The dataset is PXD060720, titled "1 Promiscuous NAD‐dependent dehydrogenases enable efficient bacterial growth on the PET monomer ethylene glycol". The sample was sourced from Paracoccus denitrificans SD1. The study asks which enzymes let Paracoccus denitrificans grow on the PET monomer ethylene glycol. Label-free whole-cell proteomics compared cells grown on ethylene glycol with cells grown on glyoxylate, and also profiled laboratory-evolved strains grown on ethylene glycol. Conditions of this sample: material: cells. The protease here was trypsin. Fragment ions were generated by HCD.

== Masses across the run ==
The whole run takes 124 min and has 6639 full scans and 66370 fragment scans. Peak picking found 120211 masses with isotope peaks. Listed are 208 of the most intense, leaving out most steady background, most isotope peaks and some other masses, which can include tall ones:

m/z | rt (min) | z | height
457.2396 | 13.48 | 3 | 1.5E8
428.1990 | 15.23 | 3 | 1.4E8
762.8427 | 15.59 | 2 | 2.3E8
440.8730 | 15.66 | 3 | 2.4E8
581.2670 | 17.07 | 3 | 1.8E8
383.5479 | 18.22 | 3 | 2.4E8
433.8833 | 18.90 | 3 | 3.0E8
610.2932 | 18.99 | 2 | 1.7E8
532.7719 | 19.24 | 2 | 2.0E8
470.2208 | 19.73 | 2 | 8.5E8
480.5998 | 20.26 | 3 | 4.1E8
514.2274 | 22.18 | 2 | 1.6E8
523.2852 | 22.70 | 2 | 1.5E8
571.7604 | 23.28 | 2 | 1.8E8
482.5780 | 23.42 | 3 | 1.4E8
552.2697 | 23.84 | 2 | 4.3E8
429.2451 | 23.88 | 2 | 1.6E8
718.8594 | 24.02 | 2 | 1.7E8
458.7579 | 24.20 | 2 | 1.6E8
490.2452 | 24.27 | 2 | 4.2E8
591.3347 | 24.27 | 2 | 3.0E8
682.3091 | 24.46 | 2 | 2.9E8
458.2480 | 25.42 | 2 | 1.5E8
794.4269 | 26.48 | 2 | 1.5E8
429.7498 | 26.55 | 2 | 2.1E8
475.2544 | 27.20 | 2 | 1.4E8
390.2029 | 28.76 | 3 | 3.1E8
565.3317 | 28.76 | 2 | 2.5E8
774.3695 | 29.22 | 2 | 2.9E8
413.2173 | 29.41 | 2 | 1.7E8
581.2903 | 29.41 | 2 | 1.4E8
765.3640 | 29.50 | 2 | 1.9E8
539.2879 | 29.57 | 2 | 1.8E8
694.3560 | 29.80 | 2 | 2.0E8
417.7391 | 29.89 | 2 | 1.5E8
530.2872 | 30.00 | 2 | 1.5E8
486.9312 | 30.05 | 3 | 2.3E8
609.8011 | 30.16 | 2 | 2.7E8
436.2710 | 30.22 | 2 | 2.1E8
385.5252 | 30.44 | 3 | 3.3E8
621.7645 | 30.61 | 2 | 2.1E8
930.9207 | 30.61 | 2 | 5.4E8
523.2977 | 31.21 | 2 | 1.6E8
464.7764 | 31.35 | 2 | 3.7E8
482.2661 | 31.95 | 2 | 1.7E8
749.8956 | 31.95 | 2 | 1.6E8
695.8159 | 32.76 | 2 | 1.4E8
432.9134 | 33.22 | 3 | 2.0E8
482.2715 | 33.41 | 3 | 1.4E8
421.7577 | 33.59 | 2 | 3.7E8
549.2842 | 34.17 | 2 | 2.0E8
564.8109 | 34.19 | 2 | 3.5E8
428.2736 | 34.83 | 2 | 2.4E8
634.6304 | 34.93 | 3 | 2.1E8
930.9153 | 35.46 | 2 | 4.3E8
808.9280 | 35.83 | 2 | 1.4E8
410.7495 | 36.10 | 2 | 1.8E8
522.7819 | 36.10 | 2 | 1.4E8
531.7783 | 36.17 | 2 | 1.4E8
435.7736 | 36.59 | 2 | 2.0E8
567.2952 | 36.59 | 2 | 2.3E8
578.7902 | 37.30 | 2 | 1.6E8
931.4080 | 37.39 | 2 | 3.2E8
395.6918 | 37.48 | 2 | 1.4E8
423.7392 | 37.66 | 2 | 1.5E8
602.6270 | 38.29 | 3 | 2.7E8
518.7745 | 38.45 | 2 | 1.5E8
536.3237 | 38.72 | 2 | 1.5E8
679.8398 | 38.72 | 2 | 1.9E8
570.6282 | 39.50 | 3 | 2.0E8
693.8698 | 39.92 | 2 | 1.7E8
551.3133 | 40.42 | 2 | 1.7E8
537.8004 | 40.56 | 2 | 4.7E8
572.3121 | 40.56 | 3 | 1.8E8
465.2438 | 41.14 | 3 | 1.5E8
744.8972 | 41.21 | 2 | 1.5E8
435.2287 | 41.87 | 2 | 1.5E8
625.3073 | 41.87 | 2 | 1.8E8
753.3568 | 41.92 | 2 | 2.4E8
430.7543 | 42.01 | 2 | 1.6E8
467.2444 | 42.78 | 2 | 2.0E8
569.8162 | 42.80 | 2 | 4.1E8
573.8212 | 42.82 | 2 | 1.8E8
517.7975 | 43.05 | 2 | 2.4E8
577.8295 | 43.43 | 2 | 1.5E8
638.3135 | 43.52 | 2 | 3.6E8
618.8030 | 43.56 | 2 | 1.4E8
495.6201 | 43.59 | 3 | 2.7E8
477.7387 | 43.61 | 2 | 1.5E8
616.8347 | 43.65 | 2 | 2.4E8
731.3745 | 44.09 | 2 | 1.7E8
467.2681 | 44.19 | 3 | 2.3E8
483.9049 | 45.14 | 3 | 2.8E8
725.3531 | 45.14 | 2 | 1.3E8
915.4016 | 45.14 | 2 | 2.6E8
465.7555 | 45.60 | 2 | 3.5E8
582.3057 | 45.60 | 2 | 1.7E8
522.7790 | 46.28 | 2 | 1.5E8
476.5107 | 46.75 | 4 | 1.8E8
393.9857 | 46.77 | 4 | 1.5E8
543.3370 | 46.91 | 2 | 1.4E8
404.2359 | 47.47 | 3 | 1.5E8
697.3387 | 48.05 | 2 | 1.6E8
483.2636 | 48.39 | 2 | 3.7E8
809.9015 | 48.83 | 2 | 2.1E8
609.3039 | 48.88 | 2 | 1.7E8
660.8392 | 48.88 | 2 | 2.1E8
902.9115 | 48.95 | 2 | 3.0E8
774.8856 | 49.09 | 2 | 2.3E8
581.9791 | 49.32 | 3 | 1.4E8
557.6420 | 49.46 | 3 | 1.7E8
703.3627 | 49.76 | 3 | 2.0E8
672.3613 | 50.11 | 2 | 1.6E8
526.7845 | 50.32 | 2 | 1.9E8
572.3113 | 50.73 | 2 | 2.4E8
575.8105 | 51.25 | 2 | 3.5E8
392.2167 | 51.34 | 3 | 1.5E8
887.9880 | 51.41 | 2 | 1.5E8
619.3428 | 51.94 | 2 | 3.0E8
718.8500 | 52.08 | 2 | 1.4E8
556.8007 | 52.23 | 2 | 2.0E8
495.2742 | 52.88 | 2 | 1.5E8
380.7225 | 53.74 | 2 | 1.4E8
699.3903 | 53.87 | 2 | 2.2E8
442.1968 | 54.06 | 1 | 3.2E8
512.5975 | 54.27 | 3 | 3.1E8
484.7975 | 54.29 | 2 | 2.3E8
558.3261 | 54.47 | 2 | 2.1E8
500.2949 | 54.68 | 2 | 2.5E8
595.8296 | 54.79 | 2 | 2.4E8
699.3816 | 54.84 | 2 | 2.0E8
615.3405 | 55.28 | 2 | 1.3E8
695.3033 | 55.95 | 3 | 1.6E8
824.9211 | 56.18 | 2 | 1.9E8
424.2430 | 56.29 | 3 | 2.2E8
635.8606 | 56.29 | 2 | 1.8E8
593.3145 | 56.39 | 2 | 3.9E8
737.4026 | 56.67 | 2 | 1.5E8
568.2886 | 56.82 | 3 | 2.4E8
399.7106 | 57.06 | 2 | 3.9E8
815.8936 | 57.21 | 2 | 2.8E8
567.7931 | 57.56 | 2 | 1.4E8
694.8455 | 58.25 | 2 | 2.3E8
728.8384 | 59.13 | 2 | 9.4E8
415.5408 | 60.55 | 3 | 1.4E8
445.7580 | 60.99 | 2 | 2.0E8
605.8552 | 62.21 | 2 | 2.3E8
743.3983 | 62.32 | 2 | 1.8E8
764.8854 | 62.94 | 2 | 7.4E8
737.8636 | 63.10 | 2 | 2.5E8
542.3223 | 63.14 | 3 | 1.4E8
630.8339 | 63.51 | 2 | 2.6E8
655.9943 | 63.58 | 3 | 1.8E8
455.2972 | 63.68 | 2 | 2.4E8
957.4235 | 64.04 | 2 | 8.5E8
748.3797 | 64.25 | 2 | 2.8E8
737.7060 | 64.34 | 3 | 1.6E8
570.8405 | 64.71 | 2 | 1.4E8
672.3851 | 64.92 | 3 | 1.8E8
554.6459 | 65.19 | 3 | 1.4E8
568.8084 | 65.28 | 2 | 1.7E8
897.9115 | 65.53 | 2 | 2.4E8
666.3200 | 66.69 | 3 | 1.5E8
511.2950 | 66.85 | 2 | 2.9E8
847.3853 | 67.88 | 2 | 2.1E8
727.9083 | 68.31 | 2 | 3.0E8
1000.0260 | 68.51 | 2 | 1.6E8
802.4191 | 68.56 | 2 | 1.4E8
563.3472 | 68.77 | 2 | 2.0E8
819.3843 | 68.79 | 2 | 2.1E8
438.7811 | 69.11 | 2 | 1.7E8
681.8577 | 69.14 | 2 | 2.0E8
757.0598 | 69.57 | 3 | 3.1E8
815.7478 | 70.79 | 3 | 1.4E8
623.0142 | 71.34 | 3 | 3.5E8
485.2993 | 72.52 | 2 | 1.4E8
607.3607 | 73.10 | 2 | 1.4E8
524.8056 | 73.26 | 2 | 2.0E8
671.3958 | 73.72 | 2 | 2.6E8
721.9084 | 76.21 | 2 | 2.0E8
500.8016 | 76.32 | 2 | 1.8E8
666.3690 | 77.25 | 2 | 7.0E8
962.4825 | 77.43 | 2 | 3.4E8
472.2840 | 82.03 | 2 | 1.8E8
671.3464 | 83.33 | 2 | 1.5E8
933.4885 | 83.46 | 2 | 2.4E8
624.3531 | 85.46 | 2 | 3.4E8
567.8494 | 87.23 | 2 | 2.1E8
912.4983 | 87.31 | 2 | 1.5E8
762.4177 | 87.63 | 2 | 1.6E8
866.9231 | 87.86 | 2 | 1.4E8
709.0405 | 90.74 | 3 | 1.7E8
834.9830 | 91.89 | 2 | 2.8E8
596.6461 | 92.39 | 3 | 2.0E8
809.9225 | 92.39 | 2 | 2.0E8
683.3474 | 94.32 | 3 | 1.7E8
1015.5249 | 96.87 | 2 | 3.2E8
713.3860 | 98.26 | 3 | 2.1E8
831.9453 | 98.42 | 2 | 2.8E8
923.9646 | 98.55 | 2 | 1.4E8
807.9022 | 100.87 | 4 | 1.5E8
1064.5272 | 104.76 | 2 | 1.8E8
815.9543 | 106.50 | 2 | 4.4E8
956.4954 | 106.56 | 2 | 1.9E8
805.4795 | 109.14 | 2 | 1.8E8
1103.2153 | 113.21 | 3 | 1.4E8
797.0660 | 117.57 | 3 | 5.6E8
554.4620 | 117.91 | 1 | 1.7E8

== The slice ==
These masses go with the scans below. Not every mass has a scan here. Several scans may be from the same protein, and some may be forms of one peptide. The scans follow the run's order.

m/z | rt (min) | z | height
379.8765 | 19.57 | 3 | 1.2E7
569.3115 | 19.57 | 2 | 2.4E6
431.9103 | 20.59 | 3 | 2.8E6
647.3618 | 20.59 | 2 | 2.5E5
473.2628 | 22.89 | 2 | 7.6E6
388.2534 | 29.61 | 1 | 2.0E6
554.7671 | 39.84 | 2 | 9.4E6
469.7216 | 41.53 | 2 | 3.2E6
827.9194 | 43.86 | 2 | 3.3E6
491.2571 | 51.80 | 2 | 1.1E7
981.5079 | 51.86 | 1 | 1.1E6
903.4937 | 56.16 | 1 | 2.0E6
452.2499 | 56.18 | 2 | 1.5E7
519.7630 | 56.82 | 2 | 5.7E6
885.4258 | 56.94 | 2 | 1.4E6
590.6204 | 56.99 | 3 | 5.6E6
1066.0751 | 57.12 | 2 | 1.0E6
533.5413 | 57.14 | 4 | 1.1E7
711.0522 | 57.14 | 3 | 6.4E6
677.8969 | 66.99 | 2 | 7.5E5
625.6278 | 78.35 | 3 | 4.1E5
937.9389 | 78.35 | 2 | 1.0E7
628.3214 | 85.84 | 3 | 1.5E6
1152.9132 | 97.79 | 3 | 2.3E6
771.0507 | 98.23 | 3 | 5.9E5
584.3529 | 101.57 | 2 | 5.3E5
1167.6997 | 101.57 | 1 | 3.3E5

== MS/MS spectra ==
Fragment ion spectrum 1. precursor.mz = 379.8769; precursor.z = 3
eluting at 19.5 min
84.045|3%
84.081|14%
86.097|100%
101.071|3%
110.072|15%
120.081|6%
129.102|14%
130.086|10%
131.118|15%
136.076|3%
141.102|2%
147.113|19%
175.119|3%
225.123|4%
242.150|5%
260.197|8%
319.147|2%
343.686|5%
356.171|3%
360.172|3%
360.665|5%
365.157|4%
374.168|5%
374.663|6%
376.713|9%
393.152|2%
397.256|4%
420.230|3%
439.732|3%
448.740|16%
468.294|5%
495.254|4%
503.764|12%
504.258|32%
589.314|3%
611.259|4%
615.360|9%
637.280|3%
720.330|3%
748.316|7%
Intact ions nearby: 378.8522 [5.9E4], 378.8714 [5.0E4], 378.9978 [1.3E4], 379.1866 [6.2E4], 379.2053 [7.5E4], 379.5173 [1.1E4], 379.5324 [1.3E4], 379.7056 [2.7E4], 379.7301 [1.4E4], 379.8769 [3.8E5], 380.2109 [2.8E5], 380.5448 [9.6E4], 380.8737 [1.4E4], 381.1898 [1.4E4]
Peptide matches:
1. LQGSHFAHLK, probability 0.99
Peak assignments: 84.045 = immonium Q-NH3 | 84.081 = immonium K-NH3 | 86.097 = immonium L/I | 101.071 = immonium Q | 110.072 = immonium H | 120.081 = immonium F | 129.102 = y1-H2O | 130.086 = y1-NH3 | 147.113 = y1 | 225.123 = b2-NH3 | 242.150 = b2 | 260.197 = y2 | 356.171 = HFA internal | 376.713 = y6++ | 397.256 = y3 | 420.230 = y7++ | 439.732 = y8-H2O++ | 448.740 = y8++ | 468.294 = y4 | 503.764 = y9-H2O++ | 504.258 = y9-NH3++ | 615.360 = y5

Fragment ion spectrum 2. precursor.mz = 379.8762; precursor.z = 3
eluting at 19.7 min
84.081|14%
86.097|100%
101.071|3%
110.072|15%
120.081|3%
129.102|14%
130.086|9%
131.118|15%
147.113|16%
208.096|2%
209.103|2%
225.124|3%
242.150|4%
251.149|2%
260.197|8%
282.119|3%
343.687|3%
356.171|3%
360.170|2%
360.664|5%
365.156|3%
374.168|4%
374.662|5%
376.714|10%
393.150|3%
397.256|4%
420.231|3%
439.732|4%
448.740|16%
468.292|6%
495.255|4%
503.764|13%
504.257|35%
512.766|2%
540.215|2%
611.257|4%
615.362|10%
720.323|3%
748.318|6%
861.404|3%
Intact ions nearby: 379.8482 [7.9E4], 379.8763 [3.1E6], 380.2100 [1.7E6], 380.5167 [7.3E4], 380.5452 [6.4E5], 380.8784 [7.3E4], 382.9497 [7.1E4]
Same precursor as scan 1 and at about the same time. Shared peaks include scan 1's y1, y2, y3, y4, y5, y6++, y7++ and y8++.
Peptide matches:
1. LQGSHFAHLK, probability 0.99
Peak assignments: 84.081 = immonium K-NH3 | 86.097 = immonium L/I | 101.071 = immonium Q | 110.072 = immonium H | 120.081 = immonium F | 129.102 = y1-H2O | 130.086 = y1-NH3 | 147.113 = y1 | 209.103 = AH internal | 225.124 = b2-NH3 | 242.150 = b2 | 251.149 = HL internal | 260.197 = y2 | 282.119 = GSH internal | 356.171 = HFA internal | 376.714 = y6++ | 397.256 = y3 | 420.231 = y7++ | 439.732 = y8-H2O++ | 448.740 = y8++ | 468.292 = y4 | 503.764 = y9-H2O++ | 504.257 = y9-NH3++ | 512.766 = y9++ | 615.362 = y5 | 861.404 = b8-NH3

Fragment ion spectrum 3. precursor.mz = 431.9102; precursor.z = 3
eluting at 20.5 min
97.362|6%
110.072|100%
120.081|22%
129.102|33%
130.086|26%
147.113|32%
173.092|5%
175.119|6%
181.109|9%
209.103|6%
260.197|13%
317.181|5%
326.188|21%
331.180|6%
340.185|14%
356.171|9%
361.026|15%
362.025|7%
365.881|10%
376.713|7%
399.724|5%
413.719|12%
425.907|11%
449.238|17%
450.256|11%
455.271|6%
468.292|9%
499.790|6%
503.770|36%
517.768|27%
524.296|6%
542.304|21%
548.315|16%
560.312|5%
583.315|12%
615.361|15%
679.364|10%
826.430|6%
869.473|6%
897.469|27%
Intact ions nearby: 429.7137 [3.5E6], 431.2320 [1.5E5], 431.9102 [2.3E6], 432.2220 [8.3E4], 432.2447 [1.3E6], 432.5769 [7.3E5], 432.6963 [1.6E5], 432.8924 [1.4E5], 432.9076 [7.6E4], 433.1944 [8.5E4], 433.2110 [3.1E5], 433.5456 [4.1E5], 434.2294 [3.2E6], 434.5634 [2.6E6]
Relative to scan 1, this peptide measures about 156.10 Da heavier. Shared peaks include that scan's y1, y2, y4, y5 and y6++.
Peptide matches:
1. RLQGSHFAHLK, probability 0.99
Peak assignments: 110.072 = immonium H | 120.081 = immonium F | 129.102 = y1-H2O | 130.086 = y1-NH3 | 147.113 = y1 | 181.109 = AH-CO internal | 209.103 = AH internal | 260.197 = y2 | 331.180 = b6-H2O++ | 340.185 = b6++ | 356.171 = HFA internal | 376.713 = y6++ | 413.719 = b7++ | 425.907 = prec-H2O+++ | 449.238 = b8++ | 455.271 = b4 | 468.292 = y4 | 517.768 = b9++ | 524.296 = b5-H2O | 542.304 = b5 | 560.312 = y10-H2O++ | 615.361 = y5 | 679.364 = b6 | 826.430 = b7 | 869.473 = a8 | 897.469 = b8

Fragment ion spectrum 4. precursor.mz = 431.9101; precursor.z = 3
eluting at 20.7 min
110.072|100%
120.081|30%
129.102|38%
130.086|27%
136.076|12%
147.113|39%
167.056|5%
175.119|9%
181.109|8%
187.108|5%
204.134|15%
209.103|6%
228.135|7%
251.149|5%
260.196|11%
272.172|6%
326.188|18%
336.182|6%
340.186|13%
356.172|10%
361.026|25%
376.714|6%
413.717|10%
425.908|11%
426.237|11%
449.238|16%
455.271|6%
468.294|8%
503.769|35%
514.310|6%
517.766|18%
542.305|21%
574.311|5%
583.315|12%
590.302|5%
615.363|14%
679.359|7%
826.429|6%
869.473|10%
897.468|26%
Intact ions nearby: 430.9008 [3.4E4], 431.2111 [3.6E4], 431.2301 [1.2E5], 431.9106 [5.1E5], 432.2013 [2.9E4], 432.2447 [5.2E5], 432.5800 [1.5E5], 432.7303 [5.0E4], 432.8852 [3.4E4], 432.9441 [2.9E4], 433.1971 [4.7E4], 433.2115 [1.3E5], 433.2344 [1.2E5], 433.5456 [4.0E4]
The same precursor as scan 3 and at about the same time. Shared peaks include scan 3's b8, b8++, b9++, y1, y2, y4, y5 and y6++.
Peptide matches:
1. RLQGSHFAHLK, probability 0.99
Peak assignments: 110.072 = immonium H | 120.081 = immonium F | 129.102 = y1-H2O | 130.086 = y1-NH3 | 147.113 = y1 | 181.109 = AH-CO internal | 209.103 = AH internal | 251.149 = HL internal | 260.196 = y2 | 340.186 = b6++ | 356.172 = HFA internal | 376.714 = y6++ | 413.717 = b7++ | 425.908 = prec-H2O+++ | 426.237 = prec-NH3+++ | 449.238 = b8++ | 455.271 = b4 | 468.294 = y4 | 503.769 = y9-H2O++ | 514.310 = a5 | 517.766 = b9++ | 542.305 = b5 | 574.311 = b10++ | 615.363 = y5 | 679.359 = b6 | 826.429 = b7 | 869.473 = a8 | 897.468 = b8

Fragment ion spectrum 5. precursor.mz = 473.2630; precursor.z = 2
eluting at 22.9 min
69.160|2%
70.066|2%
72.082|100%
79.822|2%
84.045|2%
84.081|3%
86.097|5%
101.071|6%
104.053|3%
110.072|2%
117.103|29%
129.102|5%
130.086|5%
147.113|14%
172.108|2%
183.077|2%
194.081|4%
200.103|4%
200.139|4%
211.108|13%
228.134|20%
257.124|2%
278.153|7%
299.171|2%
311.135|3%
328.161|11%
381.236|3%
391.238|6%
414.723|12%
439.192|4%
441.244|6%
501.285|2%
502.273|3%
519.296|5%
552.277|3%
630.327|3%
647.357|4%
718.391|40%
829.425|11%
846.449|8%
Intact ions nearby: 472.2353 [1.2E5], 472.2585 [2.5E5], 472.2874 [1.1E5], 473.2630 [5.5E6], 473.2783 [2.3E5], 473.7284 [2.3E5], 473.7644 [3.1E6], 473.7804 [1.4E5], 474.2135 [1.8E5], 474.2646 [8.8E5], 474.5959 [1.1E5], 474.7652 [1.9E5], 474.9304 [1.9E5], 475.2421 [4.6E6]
Peptide matches:
1. VQAQQLMK, probability 0.99
Peak assignments: 72.082 = immonium V | 84.045 = immonium Q-NH3 | 84.081 = immonium K-NH3 | 86.097 = immonium L/I | 101.071 = immonium Q | 104.053 = immonium M | 129.102 = y1-H2O | 130.086 = y1-NH3 | 147.113 = y1 | 172.108 = QA-CO internal | 200.103 = QA internal | 200.139 = a2 | 211.108 = b2-NH3 | 228.134 = b2 | 257.124 = QQ internal | 278.153 = y2 | 299.171 = b3 | 328.161 = QAQ internal | 391.238 = y3 | 441.244 = AQQL internal | 501.285 = y4-H2O | 502.273 = y4-NH3 | 519.296 = y4 | 630.327 = y5-NH3 | 647.357 = y5 | 718.391 = y6 | 829.425 = y7-NH3 | 846.449 = y7

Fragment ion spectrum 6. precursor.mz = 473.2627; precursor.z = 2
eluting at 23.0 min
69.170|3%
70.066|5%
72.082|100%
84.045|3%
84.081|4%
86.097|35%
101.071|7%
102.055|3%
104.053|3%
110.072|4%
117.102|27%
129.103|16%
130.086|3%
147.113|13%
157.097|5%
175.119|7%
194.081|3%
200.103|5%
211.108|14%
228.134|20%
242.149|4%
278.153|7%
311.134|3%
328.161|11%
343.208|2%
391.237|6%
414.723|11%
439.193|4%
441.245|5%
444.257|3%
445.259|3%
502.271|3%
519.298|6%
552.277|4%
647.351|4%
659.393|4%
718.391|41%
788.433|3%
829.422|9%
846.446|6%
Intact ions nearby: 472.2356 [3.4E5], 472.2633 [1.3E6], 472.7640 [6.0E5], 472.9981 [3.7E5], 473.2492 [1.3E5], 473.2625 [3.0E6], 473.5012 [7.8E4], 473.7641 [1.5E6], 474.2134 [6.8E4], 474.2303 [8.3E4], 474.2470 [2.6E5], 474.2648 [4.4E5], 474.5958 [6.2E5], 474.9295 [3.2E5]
Same precursor as scan 5 and at about the same time. The peaks in common include scan 5's b2, y1, y2, y3, y4, y5, y6 and y7.
Peptide matches:
1. VQAQQLMK, probability 0.99
Peak assignments: 72.082 = immonium V | 84.045 = immonium Q-NH3 | 84.081 = immonium K-NH3 | 86.097 = immonium L/I | 101.071 = immonium Q | 104.053 = immonium M | 129.103 = y1-H2O | 130.086 = y1-NH3 | 147.113 = y1 | 200.103 = QA internal | 211.108 = b2-NH3 | 228.134 = b2 | 242.149 = QL internal | 278.153 = y2 | 328.161 = QAQ internal | 391.237 = y3 | 441.245 = AQQL internal | 502.271 = y4-NH3 | 519.298 = y4 | 647.351 = y5 | 718.391 = y6 | 829.422 = y7-NH3 | 846.446 = y7

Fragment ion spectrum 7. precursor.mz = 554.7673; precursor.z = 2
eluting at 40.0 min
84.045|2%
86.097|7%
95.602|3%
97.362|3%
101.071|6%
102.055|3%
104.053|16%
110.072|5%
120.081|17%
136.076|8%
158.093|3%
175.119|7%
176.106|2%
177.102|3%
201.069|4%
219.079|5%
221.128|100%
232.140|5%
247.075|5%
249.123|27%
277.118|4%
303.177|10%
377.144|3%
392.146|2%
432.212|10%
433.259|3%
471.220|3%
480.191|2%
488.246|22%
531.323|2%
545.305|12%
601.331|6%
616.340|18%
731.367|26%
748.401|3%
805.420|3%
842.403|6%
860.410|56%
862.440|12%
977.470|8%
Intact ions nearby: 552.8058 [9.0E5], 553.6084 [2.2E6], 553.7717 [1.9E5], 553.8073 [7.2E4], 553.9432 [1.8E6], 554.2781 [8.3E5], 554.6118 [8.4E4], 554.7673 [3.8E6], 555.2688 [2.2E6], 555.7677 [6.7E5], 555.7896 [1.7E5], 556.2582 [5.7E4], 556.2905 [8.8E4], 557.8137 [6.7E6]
Peptide matches:
1. TFEDALEAGR, probability 0.99
Peak assignments: 84.045 = immonium E-H2O | 86.097 = immonium L/I | 102.055 = immonium E | 120.081 = immonium F | 158.093 = y1-NH3 | 175.119 = y1 | 221.128 = a2 | 232.140 = y2 | 249.123 = b2 | 277.118 = FE internal | 303.177 = y3 | 392.146 = FED internal | 545.305 = y5 | 616.340 = y6 | 731.367 = y7 | 842.403 = y8-H2O | 860.410 = y8

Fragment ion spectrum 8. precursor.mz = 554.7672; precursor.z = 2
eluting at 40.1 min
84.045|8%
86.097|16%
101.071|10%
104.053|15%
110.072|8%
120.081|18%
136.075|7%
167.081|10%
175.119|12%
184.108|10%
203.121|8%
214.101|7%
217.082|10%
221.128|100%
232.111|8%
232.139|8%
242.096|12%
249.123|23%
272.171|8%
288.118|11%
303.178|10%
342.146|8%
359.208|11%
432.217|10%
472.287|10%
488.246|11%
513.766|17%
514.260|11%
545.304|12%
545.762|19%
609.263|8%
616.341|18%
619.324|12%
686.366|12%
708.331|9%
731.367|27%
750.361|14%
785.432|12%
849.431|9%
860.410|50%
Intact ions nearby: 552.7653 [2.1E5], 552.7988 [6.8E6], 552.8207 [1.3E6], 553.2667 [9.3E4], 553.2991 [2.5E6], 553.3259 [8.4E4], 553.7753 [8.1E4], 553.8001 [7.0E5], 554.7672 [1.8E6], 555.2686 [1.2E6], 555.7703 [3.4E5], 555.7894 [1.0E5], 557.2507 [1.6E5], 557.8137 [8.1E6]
The same precursor as scan 7 and at about the same time. Recurring here: scan 7's b2, y1, y2, y3, y5, y6, y7 and y8.
Peptide matches:
1. TFEDALEAGR, probability 0.99
Peak assignments: 84.045 = immonium E-H2O | 86.097 = immonium L/I | 120.081 = immonium F | 175.119 = y1 | 221.128 = a2 | 232.139 = y2 | 249.123 = b2 | 303.178 = y3 | 432.217 = y4 | 545.304 = y5 | 545.762 = prec-H2O++ | 616.341 = y6 | 731.367 = y7 | 860.410 = y8

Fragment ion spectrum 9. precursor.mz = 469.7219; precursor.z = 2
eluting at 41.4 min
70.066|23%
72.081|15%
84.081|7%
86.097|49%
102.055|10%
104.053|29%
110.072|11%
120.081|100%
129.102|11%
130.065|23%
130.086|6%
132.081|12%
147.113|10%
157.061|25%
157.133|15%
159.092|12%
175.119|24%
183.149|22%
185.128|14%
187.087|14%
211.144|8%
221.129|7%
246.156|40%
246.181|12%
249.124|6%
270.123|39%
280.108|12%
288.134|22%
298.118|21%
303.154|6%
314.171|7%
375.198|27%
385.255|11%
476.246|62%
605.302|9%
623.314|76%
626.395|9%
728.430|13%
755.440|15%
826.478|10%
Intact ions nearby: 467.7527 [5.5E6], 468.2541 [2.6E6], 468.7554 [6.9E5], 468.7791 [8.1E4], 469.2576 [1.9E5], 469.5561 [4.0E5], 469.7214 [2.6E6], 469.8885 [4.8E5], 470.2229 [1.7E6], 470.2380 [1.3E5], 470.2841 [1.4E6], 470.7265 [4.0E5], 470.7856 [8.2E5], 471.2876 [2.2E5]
Peptide matches:
1. EWFTEAR, probability 0.99
Peak assignments: 102.055 = a1 | 120.081 = immonium F | 159.092 = immonium W | 175.119 = y1 | 221.129 = FT-CO internal | 246.156 = y2 | 249.124 = FT internal | 288.134 = a2 | 298.118 = b2-H2O | 303.154 = y5-H2O++ | 375.198 = y3 | 476.246 = y4 | 605.302 = y5-H2O | 623.314 = y5
Likely also present: LAELQPLR (2+, m/z 470.28): 185.128 = b2 | 314.171 = b3 | 385.255 = y3 | 626.395 = y5 | 755.440 = y6 | 826.478 = y7

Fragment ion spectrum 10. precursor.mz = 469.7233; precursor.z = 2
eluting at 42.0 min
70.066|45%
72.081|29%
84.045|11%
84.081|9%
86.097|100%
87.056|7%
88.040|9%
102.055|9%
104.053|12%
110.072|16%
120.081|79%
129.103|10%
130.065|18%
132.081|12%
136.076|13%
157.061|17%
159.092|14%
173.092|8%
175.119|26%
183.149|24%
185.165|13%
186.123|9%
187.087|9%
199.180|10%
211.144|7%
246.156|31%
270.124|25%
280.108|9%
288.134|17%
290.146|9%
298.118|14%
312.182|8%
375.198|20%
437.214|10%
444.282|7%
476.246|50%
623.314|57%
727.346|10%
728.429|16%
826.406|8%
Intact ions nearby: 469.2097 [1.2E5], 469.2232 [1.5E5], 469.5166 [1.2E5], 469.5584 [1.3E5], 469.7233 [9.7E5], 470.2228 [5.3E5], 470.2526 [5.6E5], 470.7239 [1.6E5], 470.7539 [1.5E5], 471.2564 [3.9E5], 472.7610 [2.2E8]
The same precursor as scan 9. The peaks in common include scan 9's y1, y2, y3, y4 and y5.
Peptide matches:
1. EWFTEAR, probability 0.99
Peak assignments: 84.045 = immonium E-H2O | 102.055 = a1 | 120.081 = immonium F | 159.092 = immonium W | 175.119 = y1 | 246.156 = y2 | 288.134 = a2 | 298.118 = b2-H2O | 375.198 = y3 | 476.246 = y4 | 623.314 = y5

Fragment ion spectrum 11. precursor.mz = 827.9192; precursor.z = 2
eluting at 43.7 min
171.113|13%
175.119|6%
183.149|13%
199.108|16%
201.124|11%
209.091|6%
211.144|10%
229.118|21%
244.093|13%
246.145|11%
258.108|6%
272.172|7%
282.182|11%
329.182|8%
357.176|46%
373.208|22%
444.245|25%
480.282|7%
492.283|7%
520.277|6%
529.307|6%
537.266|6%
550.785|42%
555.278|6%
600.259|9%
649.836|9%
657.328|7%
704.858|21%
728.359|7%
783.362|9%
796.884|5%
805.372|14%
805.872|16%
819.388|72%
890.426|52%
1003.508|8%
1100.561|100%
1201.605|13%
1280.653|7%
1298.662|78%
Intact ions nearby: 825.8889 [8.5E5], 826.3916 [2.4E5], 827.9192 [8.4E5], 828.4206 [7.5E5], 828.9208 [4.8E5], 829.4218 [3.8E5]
Peptide matches:
1. LDQPTPIAPYDAPEK, probability 0.99
Peak assignments: 171.113 = PT-CO internal | 183.149 = PI-CO internal | 199.108 = PT internal | 201.124 = a2 | 211.144 = PI internal | 229.118 = b2 | 244.093 = DQ internal | 282.182 = PIA internal | 329.182 = a3 | 357.176 = b3 | 373.208 = y3 | 444.245 = y4 | 480.282 = PTPIA internal | 537.266 = b5-H2O | 550.785 = y10++ | 555.278 = b5 | 649.836 = y12++ | 657.328 = PIAPYD internal | 704.858 = y13-H2O++ | 819.388 = y7 | 890.426 = y8 | 1003.508 = y9 | 1100.561 = y10 | 1201.605 = y11 | 1280.653 = y12-H2O | 1298.662 = y12

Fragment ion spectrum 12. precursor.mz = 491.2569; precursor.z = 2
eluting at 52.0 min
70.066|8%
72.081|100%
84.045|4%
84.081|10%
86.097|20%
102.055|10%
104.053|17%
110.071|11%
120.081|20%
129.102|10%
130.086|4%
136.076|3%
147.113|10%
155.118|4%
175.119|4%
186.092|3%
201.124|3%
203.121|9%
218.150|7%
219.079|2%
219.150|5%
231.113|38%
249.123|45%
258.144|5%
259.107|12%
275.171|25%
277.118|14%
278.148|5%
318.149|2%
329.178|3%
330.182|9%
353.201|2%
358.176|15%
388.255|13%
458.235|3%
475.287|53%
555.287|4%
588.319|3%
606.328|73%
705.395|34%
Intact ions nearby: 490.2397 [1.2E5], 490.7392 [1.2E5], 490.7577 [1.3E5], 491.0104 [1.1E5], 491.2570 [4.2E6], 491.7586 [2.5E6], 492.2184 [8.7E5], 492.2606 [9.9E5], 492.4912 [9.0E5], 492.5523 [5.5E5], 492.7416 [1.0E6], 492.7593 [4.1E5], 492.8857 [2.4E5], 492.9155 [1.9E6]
Peptide matches:
1. EFVMSLGAK, probability 0.99
Peak assignments: 72.081 = immonium V | 84.045 = immonium E-H2O | 84.081 = immonium K-NH3 | 86.097 = immonium L/I | 102.055 = a1 | 104.053 = immonium M | 120.081 = immonium F | 129.102 = y1-H2O | 130.086 = y1-NH3 | 147.113 = y1 | 201.124 = y2-NH3 | 218.150 = y2 | 219.079 = MS internal | 249.123 = a2 | 258.144 = y3-NH3 | 259.107 = b2-H2O | 275.171 = y3 | 277.118 = b2 | 318.149 = VMS internal | 353.201 = y7++ | 358.176 = b3-H2O | 388.255 = y4 | 475.287 = y5 | 588.319 = y6-H2O | 606.328 = y6 | 705.395 = y7

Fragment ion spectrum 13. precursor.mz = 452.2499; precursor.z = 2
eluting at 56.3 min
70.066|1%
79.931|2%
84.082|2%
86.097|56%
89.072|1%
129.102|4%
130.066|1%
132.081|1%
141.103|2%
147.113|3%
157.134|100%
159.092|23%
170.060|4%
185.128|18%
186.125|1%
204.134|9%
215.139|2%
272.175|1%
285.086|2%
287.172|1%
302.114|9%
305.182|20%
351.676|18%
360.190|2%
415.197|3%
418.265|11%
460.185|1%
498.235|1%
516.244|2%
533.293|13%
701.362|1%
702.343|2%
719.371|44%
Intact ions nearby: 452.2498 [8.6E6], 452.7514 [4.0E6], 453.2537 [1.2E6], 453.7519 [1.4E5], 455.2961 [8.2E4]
Peptide matches:
1. AIWDITGK, probability 0.99
Peak assignments: 84.082 = immonium K-NH3 | 86.097 = immonium L/I | 129.102 = y1-H2O | 147.113 = y1 | 157.134 = a2 | 159.092 = immonium W | 185.128 = b2 | 186.125 = y2-H2O | 204.134 = y2 | 215.139 = IT internal | 287.172 = y3-H2O | 302.114 = WD internal | 305.182 = y3 | 351.676 = y6-NH3++ | 360.190 = y6++ | 415.197 = IWD internal | 418.265 = y4 | 516.244 = WDIT internal | 533.293 = y5 | 701.362 = y6-H2O | 702.343 = y6-NH3 | 719.371 = y6

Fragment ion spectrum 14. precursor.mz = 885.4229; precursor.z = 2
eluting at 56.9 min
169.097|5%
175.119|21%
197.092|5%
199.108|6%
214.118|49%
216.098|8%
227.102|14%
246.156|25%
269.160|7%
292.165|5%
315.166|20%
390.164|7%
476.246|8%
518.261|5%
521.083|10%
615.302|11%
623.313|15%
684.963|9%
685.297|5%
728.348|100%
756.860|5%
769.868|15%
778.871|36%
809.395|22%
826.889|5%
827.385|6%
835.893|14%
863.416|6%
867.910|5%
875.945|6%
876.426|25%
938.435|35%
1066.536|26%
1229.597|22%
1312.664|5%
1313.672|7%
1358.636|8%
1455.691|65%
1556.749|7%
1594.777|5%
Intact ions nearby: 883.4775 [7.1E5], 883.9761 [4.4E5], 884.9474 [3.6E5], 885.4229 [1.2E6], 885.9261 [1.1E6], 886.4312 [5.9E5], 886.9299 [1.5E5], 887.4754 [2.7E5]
Against scan 10, the neutral mass is about 831.40 Da heavier. Shared peaks include scan 10's y1, y2, y4 and y5.
Peptide matches:
1. VNTPEYKEWFTEAR, probability 0.90
Peak assignments: 175.119 = y1 | 197.092 = b2-NH3 | 199.108 = TP internal | 214.118 = b2 | 216.098 = NT internal | 227.102 = PE internal | 246.156 = y2 | 292.165 = YK internal | 315.166 = b3 | 390.164 = PEY internal | 476.246 = y4 | 518.261 = PEYK internal | 615.302 = y9++ | 623.313 = y5 | 728.348 = y11++ | 769.868 = y12-H2O++ | 778.871 = y12++ | 809.395 = y6 | 826.889 = y13-H2O++ | 827.385 = y13-NH3++ | 835.893 = y13++ | 876.426 = prec-H2O++ | 938.435 = y7 | 1066.536 = y8 | 1229.597 = y9 | 1358.636 = y10 | 1455.691 = y11 | 1556.749 = y12

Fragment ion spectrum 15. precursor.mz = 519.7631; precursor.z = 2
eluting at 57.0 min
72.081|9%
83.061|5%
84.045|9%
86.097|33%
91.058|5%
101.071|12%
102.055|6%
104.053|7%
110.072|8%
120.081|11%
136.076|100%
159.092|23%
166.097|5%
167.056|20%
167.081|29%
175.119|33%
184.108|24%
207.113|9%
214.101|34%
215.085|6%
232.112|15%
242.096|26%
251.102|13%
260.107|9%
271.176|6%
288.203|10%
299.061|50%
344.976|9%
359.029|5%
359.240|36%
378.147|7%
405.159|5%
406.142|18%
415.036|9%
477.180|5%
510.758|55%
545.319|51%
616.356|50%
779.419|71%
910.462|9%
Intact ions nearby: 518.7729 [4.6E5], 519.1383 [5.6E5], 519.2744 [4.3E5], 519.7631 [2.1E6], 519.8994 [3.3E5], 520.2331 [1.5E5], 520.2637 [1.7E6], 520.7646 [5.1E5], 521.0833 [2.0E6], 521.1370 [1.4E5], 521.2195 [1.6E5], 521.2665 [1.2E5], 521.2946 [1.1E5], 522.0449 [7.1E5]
Peptide matches:
1. QMYAWAIR, probability 0.99
Peak assignments: 84.045 = immonium Q-NH3 | 86.097 = immonium L/I | 101.071 = a1 | 104.053 = immonium M | 136.076 = immonium Y | 159.092 = immonium W | 175.119 = y1 | 232.112 = a2 | 242.096 = b2-H2O | 260.107 = b2 | 271.176 = y2-NH3 | 288.203 = y2 | 359.240 = y3 | 405.159 = b3-H2O | 406.142 = b3-NH3 | 477.180 = b4-NH3 | 510.758 = prec-H2O++ | 545.319 = y4 | 616.356 = y5 | 779.419 = y6 | 910.462 = y7

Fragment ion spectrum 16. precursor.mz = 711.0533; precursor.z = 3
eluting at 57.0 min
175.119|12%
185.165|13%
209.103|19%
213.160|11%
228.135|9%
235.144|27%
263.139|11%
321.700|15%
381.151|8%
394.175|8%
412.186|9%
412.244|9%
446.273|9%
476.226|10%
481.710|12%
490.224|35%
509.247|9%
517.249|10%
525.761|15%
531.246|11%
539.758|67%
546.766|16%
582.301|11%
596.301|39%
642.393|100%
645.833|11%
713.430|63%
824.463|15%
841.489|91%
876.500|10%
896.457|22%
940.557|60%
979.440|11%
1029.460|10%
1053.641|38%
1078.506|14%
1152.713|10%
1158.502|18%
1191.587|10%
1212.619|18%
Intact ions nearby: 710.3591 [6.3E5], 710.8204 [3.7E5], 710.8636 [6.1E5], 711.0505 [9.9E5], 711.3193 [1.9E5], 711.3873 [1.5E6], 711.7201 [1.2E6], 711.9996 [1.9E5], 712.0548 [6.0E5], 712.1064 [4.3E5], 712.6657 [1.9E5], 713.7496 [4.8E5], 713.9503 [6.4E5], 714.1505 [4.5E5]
Peptide matches:
1. NEHKPGNMAVLVQAPVTGLR, probability 0.99
Peak assignments: 175.119 = y1 | 185.165 = VL-CO internal | 213.160 = VL internal | 228.135 = VQ internal | 321.700 = y6++ | 381.151 = b3 | 412.244 = y8-H2O++ | 446.273 = y4 | 481.710 = b9-NH3++ | 490.224 = b9++ | 509.247 = b4 | 531.246 = b10-NH3++ | 539.758 = b10++ | 596.301 = b11++ | 642.393 = y6 | 645.833 = b12++ | 713.430 = y7 | 824.463 = y8-NH3 | 841.489 = y8 | 940.557 = y9 | 979.440 = b9 | 1053.641 = y10 | 1078.506 = b10 | 1152.713 = y11 | 1191.587 = b11

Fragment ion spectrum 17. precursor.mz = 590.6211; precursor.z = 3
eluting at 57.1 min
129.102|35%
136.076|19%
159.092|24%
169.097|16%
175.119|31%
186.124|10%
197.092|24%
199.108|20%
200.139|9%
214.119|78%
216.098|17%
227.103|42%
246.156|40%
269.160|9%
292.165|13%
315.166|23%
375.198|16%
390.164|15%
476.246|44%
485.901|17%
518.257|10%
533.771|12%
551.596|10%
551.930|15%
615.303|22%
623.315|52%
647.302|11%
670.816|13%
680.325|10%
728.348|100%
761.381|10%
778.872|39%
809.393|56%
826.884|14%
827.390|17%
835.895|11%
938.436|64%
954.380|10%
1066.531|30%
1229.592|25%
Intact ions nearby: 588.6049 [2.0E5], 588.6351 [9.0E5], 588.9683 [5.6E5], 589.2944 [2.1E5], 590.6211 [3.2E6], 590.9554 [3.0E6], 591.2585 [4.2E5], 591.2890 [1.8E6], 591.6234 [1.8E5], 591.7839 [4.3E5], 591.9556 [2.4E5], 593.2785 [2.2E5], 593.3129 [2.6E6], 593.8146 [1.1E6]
Same neutral mass as scan 14, at another charge and at about the same time. The peaks in common include that scan's y6, y7, y8, y9, y9++, y11++, y12++ and y13++.
Peptide matches:
1. VNTPEYKEWFTEAR, probability 0.99
Peak assignments: 136.076 = immonium Y | 159.092 = immonium W | 175.119 = y1 | 186.124 = a2 | 197.092 = b2-NH3 | 199.108 = TP internal | 214.119 = b2 | 216.098 = NT internal | 227.103 = PE internal | 246.156 = y2 | 292.165 = YK internal | 315.166 = b3 | 375.198 = y3 | 390.164 = PEY internal | 476.246 = y4 | 485.901 = y11+++ | 518.257 = PEYK internal | 533.771 = y8++ | 615.303 = y9++ | 623.315 = y5 | 647.302 = PEYKE internal | 670.816 = y10-H2O++ | 728.348 = y11++ | 778.872 = y12++ | 809.393 = y6 | 826.884 = y13-H2O++ | 827.390 = y13-H2O++ iso1 | 835.895 = y13++ | 938.436 = y7 | 1066.531 = y8 | 1229.592 = y9

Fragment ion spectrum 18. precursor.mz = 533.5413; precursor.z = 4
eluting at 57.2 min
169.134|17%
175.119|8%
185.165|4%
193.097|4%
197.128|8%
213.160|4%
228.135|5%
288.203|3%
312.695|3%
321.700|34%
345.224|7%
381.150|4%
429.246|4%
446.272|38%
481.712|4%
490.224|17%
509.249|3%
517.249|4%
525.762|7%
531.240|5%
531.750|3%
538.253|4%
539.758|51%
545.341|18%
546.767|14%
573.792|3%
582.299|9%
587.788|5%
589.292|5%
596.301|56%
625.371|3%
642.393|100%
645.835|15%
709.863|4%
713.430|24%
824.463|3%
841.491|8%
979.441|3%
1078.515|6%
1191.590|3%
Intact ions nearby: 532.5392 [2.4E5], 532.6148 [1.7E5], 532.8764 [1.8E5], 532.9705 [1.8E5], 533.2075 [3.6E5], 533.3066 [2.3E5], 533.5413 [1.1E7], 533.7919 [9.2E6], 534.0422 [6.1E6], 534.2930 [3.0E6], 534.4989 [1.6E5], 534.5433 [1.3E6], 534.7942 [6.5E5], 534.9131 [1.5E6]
The same neutral mass as scan 16, in a different charge state and at about the same time. The peaks in common include that scan's b11++, b12++, y1, y4, y6, y6++, y7 and y8.
Peptide matches:
1. NEHKPGNMAVLVQAPVTGLR, probability 0.99
Peak assignments: 169.134 = PV-CO internal | 175.119 = y1 | 185.165 = VL-CO internal | 197.128 = PV internal | 213.160 = VL internal | 228.135 = VQ internal | 288.203 = y2 | 312.695 = y6-H2O++ | 321.700 = y6++ | 345.224 = y3 | 381.150 = b3 | 429.246 = y4-NH3 | 446.272 = y4 | 481.712 = b9-NH3++ | 490.224 = b9++ | 509.249 = b4 | 531.240 = b10-NH3++ | 539.758 = b10++ | 545.341 = y5 | 587.788 = b11-NH3++ | 596.301 = b11++ | 625.371 = y6-NH3 | 642.393 = y6 | 645.835 = b12++ | 709.863 = b13++ | 713.430 = y7 | 824.463 = y8-NH3 | 841.491 = y8 | 979.441 = b9 | 1078.515 = b10 | 1191.590 = b11

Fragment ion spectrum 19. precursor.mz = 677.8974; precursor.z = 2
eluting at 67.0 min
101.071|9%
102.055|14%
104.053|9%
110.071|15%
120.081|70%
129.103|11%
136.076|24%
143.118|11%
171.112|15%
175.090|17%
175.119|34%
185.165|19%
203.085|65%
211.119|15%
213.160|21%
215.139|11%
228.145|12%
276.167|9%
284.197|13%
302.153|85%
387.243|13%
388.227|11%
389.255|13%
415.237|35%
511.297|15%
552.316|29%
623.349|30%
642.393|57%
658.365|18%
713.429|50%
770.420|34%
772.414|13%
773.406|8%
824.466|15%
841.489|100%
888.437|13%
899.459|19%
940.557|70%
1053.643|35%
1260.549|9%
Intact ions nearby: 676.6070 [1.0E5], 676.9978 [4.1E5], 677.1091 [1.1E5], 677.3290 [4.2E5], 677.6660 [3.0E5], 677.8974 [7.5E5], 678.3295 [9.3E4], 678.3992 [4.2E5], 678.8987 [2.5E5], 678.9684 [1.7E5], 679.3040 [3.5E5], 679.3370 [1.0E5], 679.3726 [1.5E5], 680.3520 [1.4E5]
Against scan 18, the neutral mass is about 776.36 Da lighter. Recurring here: that scan's y1, y6, y7 and y8. Moved by the same mass: scan 18's b9 to 203.085 (b2 here), b10 to 302.153 (b3 here), b11 to 415.237 (b4 here).
Peptide matches:
1. MAVLVQAPVTGLR, probability 0.99
Peak assignments: 101.071 = immonium Q | 104.053 = immonium M | 143.118 = AV-CO internal | 171.112 = AV internal | 175.090 = a2 | 175.119 = y1 | 185.165 = VL-CO internal | 203.085 = b2 | 213.160 = VL internal | 284.197 = AVL internal | 302.153 = b3 | 387.243 = a4 | 415.237 = b4 | 642.393 = y6 | 713.429 = y7 | 824.466 = y8-NH3 | 841.489 = y8 | 940.557 = y9 | 1053.643 = y10

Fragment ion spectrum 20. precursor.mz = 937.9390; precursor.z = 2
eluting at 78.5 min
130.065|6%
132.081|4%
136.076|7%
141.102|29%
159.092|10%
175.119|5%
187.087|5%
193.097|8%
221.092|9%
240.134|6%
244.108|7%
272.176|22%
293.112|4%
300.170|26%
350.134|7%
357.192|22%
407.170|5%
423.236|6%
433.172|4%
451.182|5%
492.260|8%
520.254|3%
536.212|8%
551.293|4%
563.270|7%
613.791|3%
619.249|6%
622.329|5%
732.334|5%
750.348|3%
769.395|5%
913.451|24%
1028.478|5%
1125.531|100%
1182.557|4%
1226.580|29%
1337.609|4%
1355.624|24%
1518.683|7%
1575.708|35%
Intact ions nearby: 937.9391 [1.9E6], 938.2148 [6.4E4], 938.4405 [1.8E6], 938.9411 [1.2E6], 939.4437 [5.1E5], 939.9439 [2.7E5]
Peptide matches:
1. IWGYETPDGSFAQFTR, probability 0.99
Peak assignments: 136.076 = immonium Y | 159.092 = immonium W | 175.119 = y1 | 193.097 = GY-CO internal | 221.092 = GY internal | 244.108 = WG internal | 272.176 = a2 | 293.112 = YE internal | 300.170 = b2 | 350.134 = GYE internal | 357.192 = b3 | 407.170 = WGY internal | 423.236 = y3 | 451.182 = GYET internal | 492.260 = a4 | 520.254 = b4 | 536.212 = WGYE internal | 551.293 = y4 | 563.270 = y10++ | 613.791 = y11++ | 622.329 = y5 | 732.334 = b6-H2O | 750.348 = b6 | 769.395 = y6 | 913.451 = y8 | 1028.478 = y9 | 1125.531 = y10 | 1226.580 = y11 | 1337.609 = y12-H2O | 1355.624 = y12 | 1518.683 = y13 | 1575.708 = y14

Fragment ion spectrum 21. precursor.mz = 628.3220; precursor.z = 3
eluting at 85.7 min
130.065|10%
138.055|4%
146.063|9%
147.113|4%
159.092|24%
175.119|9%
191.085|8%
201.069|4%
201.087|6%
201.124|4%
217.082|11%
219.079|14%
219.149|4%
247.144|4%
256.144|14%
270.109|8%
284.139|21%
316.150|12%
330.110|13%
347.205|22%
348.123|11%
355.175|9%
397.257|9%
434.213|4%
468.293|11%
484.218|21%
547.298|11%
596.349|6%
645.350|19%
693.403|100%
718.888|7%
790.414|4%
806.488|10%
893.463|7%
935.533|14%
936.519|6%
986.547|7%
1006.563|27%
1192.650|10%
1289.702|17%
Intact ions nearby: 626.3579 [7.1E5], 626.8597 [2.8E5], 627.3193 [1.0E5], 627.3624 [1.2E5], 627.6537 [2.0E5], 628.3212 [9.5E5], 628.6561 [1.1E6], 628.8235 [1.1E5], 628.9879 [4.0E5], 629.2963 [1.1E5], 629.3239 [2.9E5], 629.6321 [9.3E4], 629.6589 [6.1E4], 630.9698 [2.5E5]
Peptide matches:
1. MSEVFPWAEIPQAHLK, probability 0.99
Peak assignments: 147.113 = y1 | 159.092 = immonium W | 191.085 = a2 | 201.069 = b2-H2O | 201.087 = AE internal | 217.082 = SE internal | 219.079 = b2 | 219.149 = VF-CO internal | 247.144 = VF internal | 256.144 = PW-CO internal | 284.139 = PW internal | 316.150 = SEV internal | 330.110 = b3-H2O | 347.205 = y6++ | 348.123 = b3 | 355.175 = PWA internal | 397.257 = y3 | 434.213 = PQAH internal | 468.293 = y4 | 484.218 = PWAE internal | 547.298 = PQAHL internal | 596.349 = y5 | 645.350 = y11++ | 693.403 = y6 | 718.888 = y12++ | 806.488 = y7 | 935.533 = y8 | 1006.563 = y9 | 1192.650 = y10 | 1289.702 = y11

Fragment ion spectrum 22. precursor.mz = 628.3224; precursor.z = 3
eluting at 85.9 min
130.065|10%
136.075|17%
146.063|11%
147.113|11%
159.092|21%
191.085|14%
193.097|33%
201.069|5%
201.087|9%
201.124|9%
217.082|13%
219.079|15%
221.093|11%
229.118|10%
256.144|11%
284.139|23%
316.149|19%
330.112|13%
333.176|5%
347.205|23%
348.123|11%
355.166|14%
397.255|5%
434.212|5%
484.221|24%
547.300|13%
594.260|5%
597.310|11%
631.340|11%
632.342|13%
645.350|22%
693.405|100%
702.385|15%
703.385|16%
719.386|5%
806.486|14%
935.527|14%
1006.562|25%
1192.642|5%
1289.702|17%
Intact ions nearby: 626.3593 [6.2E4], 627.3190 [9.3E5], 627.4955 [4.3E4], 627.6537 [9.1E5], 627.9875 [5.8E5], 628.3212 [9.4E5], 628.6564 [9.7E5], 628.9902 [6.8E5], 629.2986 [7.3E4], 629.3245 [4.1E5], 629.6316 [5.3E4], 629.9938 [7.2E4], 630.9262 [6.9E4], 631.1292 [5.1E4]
The same precursor as scan 21 and at about the same time. Recurring here: that scan's y6, y6++, y7, y8, y9, y10, y11 and y11++.
Peptide matches:
1. MSEVFPWAEIPQAHLK, probability 0.99
Peak assignments: 147.113 = y1 | 159.092 = immonium W | 191.085 = a2 | 201.069 = b2-H2O | 201.087 = AE internal | 201.124 = EV-CO internal | 217.082 = SE internal | 219.079 = b2 | 229.118 = EV internal | 256.144 = PW-CO internal | 284.139 = PW internal | 316.149 = SEV internal | 330.112 = b3-H2O | 347.205 = y6++ | 348.123 = b3 | 397.255 = y3 | 434.212 = PQAH internal | 484.221 = PWAE internal | 547.300 = PQAHL internal | 594.260 = b5 | 645.350 = y11++ | 693.405 = y6 | 806.486 = y7 | 935.527 = y8 | 1006.562 = y9 | 1192.642 = y10 | 1289.702 = y11

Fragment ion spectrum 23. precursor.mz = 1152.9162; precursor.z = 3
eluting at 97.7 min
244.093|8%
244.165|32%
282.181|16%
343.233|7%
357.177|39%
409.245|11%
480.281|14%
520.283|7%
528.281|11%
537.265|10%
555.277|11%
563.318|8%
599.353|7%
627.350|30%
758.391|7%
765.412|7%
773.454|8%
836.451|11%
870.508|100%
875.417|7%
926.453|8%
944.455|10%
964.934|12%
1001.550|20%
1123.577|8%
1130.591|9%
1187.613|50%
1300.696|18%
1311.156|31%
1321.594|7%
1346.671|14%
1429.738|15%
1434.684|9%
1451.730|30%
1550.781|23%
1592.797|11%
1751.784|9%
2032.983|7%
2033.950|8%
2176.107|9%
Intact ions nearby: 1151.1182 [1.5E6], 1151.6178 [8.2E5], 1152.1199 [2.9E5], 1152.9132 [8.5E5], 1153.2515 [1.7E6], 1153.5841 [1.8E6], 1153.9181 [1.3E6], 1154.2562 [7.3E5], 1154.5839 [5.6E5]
Compared with scan 11, this peptide measures about 1801.90 Da heavier. Recurring here: that scan's b3 and b5. Moved by the same mass, divided by the ion's charge: scan 11's y10++ to 1451.730 (y26++ here), y12++ to 1550.781 (y28++ here).
Peptide matches:
1. LDQPTPIAPYDAPEKDLYEIGEMPPLGYVPK, probability 0.99
Peak assignments: 244.093 = DQ internal | 244.165 = y2 | 282.181 = PIA internal | 343.233 = y3 | 357.177 = b3 | 409.245 = PTPI internal | 480.281 = PTPIA internal | 528.281 = PPLGY internal | 537.265 = b5-H2O | 555.277 = b5 | 563.318 = y5 | 627.350 = PPLGYV internal | 765.412 = b7 | 773.454 = y7 | 836.451 = b8 | 870.508 = y8 | 1001.550 = y9 | 1123.577 = y20++ | 1130.591 = y10 | 1187.613 = y11 | 1300.696 = y12 | 1311.156 = y23++ | 1346.671 = y24++ | 1429.738 = y13 | 1451.730 = y26++ | 1550.781 = y28++ | 1592.797 = y14

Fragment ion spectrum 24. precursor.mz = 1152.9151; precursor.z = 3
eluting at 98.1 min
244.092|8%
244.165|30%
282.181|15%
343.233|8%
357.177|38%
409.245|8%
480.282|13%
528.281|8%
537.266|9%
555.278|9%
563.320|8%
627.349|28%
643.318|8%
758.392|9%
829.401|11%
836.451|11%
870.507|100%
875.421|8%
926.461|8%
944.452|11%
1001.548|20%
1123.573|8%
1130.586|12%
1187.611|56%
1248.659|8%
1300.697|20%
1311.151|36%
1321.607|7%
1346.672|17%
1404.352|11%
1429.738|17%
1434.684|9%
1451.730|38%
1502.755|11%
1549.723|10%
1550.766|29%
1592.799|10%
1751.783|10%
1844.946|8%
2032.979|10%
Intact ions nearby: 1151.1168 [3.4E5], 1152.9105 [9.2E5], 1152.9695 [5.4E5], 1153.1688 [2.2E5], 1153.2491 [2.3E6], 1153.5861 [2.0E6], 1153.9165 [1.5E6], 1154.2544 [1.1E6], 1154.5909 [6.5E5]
The same precursor as scan 23 and at about the same time. The peaks in common include that scan's y11, y12, y13, y14, y20++, y23++, y24++ and y26++.
Peptide matches:
1. LDQPTPIAPYDAPEKDLYEIGEMPPLGYVPK, probability 0.99
Peak assignments: 244.092 = DQ internal | 244.165 = y2 | 282.181 = PIA internal | 343.233 = y3 | 357.177 = b3 | 409.245 = PTPI internal | 480.282 = PTPIA internal | 528.281 = PPLGY internal | 537.266 = b5-H2O | 555.278 = b5 | 563.320 = y5 | 627.349 = PPLGYV internal | 836.451 = b8 | 870.507 = y8 | 1001.548 = y9 | 1123.573 = y20++ | 1130.586 = y10 | 1187.611 = y11 | 1300.697 = y12 | 1311.151 = y23++ | 1346.672 = y24++ | 1429.738 = y13 | 1451.730 = y26++ | 1592.799 = y14

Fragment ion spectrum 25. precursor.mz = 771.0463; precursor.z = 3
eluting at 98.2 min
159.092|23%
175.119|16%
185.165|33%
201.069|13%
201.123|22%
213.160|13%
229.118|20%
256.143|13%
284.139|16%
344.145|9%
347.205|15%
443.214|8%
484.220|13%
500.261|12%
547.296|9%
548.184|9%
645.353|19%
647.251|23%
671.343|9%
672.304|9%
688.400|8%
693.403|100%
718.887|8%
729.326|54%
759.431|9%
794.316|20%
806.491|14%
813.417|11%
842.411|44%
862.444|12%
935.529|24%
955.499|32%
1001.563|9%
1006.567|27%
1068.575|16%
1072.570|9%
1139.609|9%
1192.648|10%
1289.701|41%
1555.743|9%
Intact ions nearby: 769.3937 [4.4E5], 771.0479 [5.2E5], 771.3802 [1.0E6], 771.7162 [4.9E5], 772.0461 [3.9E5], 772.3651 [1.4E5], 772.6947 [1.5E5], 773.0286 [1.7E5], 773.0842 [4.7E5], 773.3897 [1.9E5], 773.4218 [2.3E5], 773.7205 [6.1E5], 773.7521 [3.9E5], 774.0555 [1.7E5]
Against scan 22, this peptide measures about 428.17 Da heavier. The peaks in common include scan 22's y6, y6++, y7, y8, y9, y10, y11 and y11++. Moved by the same mass: that scan's b2 to 647.251 (b6 here).
Peptide matches:
1. IDPCMSEVFPWAEIPQAHLK, probability 0.90
Peak assignments: 159.092 = immonium W | 201.069 = PC internal | 201.123 = a2 | 229.118 = b2 | 256.143 = PW-CO internal | 284.139 = PW internal | 347.205 = y6++ | 484.220 = PWAE internal | 547.296 = PQAHL internal | 548.184 = PCMSE internal | 645.353 = y11++ | 647.251 = b6 | 693.403 = y6 | 718.887 = y12++ | 806.491 = y7 | 935.529 = y8 | 1006.567 = y9 | 1192.648 = y10 | 1289.701 = y11

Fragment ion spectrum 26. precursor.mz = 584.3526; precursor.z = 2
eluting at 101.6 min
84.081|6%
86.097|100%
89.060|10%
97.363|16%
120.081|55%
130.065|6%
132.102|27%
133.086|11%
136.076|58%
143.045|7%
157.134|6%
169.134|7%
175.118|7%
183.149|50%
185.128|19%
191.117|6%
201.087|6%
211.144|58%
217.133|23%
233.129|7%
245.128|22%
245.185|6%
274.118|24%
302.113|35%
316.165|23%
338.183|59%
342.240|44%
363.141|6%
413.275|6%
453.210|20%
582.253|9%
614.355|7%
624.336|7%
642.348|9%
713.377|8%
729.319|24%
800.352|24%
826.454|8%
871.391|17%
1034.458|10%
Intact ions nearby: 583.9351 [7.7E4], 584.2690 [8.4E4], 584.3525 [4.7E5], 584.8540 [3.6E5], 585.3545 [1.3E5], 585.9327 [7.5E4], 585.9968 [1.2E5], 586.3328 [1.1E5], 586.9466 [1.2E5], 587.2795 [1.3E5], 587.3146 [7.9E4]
Peptide matches:
1. LAETGGLLAPLI, probability 0.99
Peak assignments: 86.097 = immonium L/I | 132.102 = y1 | 157.134 = a2 | 185.128 = b2 | 245.185 = y2 | 342.240 = y3 | 413.275 = y4 | 624.336 = b7-H2O | 642.348 = b7 | 826.454 = b9
Likely also present: DWVPFAYAAFEDYR (3+, m/z 583.94): 175.118 = y1 | 302.113 = b2 | 338.183 = y2 | 453.210 = y3 | 582.253 = y4 | 729.319 = y5 | 800.352 = y6 | 871.391 = y7 | 1034.458 = y8

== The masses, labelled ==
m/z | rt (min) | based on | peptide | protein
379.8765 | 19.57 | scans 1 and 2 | LQGSHFAHLK | Crotonyl-CoA reductase (A1B8U5)
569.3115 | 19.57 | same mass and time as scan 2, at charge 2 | LQGSHFAHLK | Crotonyl-CoA reductase (A1B8U5)
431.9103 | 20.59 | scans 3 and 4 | RLQGSHFAHLK | Crotonyl-CoA reductase (A1B8U5)
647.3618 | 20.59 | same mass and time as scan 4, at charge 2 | RLQGSHFAHLK | Crotonyl-CoA reductase (A1B8U5)
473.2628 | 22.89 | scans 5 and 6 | VQAQQLMK | Crotonyl-CoA reductase (A1B8U5)
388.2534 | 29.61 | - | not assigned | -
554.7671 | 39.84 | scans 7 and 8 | TFEDALEAGR | Crotonyl-CoA reductase (A1B8U5)
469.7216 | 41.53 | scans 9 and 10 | EWFTEAR | Crotonyl-CoA reductase (A1B8U5)
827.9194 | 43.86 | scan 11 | LDQPTPIAPYDAPEK | Crotonyl-CoA reductase (A1B8U5)
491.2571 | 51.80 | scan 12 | EFVMSLGAK | Crotonyl-CoA reductase (A1B8U5)
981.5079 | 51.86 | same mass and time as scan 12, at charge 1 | EFVMSLGAK | Crotonyl-CoA reductase (A1B8U5)
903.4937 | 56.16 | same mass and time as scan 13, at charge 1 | AIWDITGK | Crotonyl-CoA reductase (A1B8U5)
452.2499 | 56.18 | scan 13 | AIWDITGK | Crotonyl-CoA reductase (A1B8U5)
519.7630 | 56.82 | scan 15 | QMYAWAIR | Crotonyl-CoA reductase (A1B8U5)
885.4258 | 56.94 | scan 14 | VNTPEYKEWFTEAR | Crotonyl-CoA reductase (A1B8U5)
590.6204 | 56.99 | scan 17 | VNTPEYKEWFTEAR | Crotonyl-CoA reductase (A1B8U5)
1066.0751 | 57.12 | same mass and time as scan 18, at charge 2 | NEHKPGNMAVLVQAPVTGLR | Crotonyl-CoA reductase (A1B8U5)
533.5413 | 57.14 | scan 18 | NEHKPGNMAVLVQAPVTGLR | Crotonyl-CoA reductase (A1B8U5)
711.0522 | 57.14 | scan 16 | NEHKPGNMAVLVQAPVTGLR | Crotonyl-CoA reductase (A1B8U5)
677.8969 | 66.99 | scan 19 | MAVLVQAPVTGLR | Crotonyl-CoA reductase (A1B8U5)
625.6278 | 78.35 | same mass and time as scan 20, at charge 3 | IWGYETPDGSFAQFTR | Crotonyl-CoA reductase (A1B8U5)
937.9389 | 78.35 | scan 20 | IWGYETPDGSFAQFTR | Crotonyl-CoA reductase (A1B8U5)
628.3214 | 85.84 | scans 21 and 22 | MSEVFPWAEIPQAHLK | Crotonyl-CoA reductase (A1B8U5)
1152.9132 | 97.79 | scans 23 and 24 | LDQPTPIAPYDAPEKDLYEIGEMPPLGYVPK | Crotonyl-CoA reductase (A1B8U5)
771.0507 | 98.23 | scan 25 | IDPCMSEVFPWAEIPQAHLK | Crotonyl-CoA reductase (A1B8U5)
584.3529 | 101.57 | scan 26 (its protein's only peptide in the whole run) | LAETGGLLAPLI | SIS domain-containing protein (A1B4W6) (rests on one peptide)
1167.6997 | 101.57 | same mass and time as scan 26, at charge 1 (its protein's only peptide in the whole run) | LAETGGLLAPLI | SIS domain-containing protein (A1B4W6) (rests on one peptide)

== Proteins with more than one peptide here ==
- Scans 1, 2, 3, 4, 5, 6, 7, 8, 9, 10, 11, 12, 13, 14, 15, 16, 17, 18, 19, 20, 21, 22, 23, 24 and 25: 16 peptides of Crotonyl-CoA reductase (Pden_3873, A1B8U5). These scans cover residues 3-41, 153-176, 249-257, 274-287, 292-299, 352-362, 376-395 and 399-428 of its 429 residues.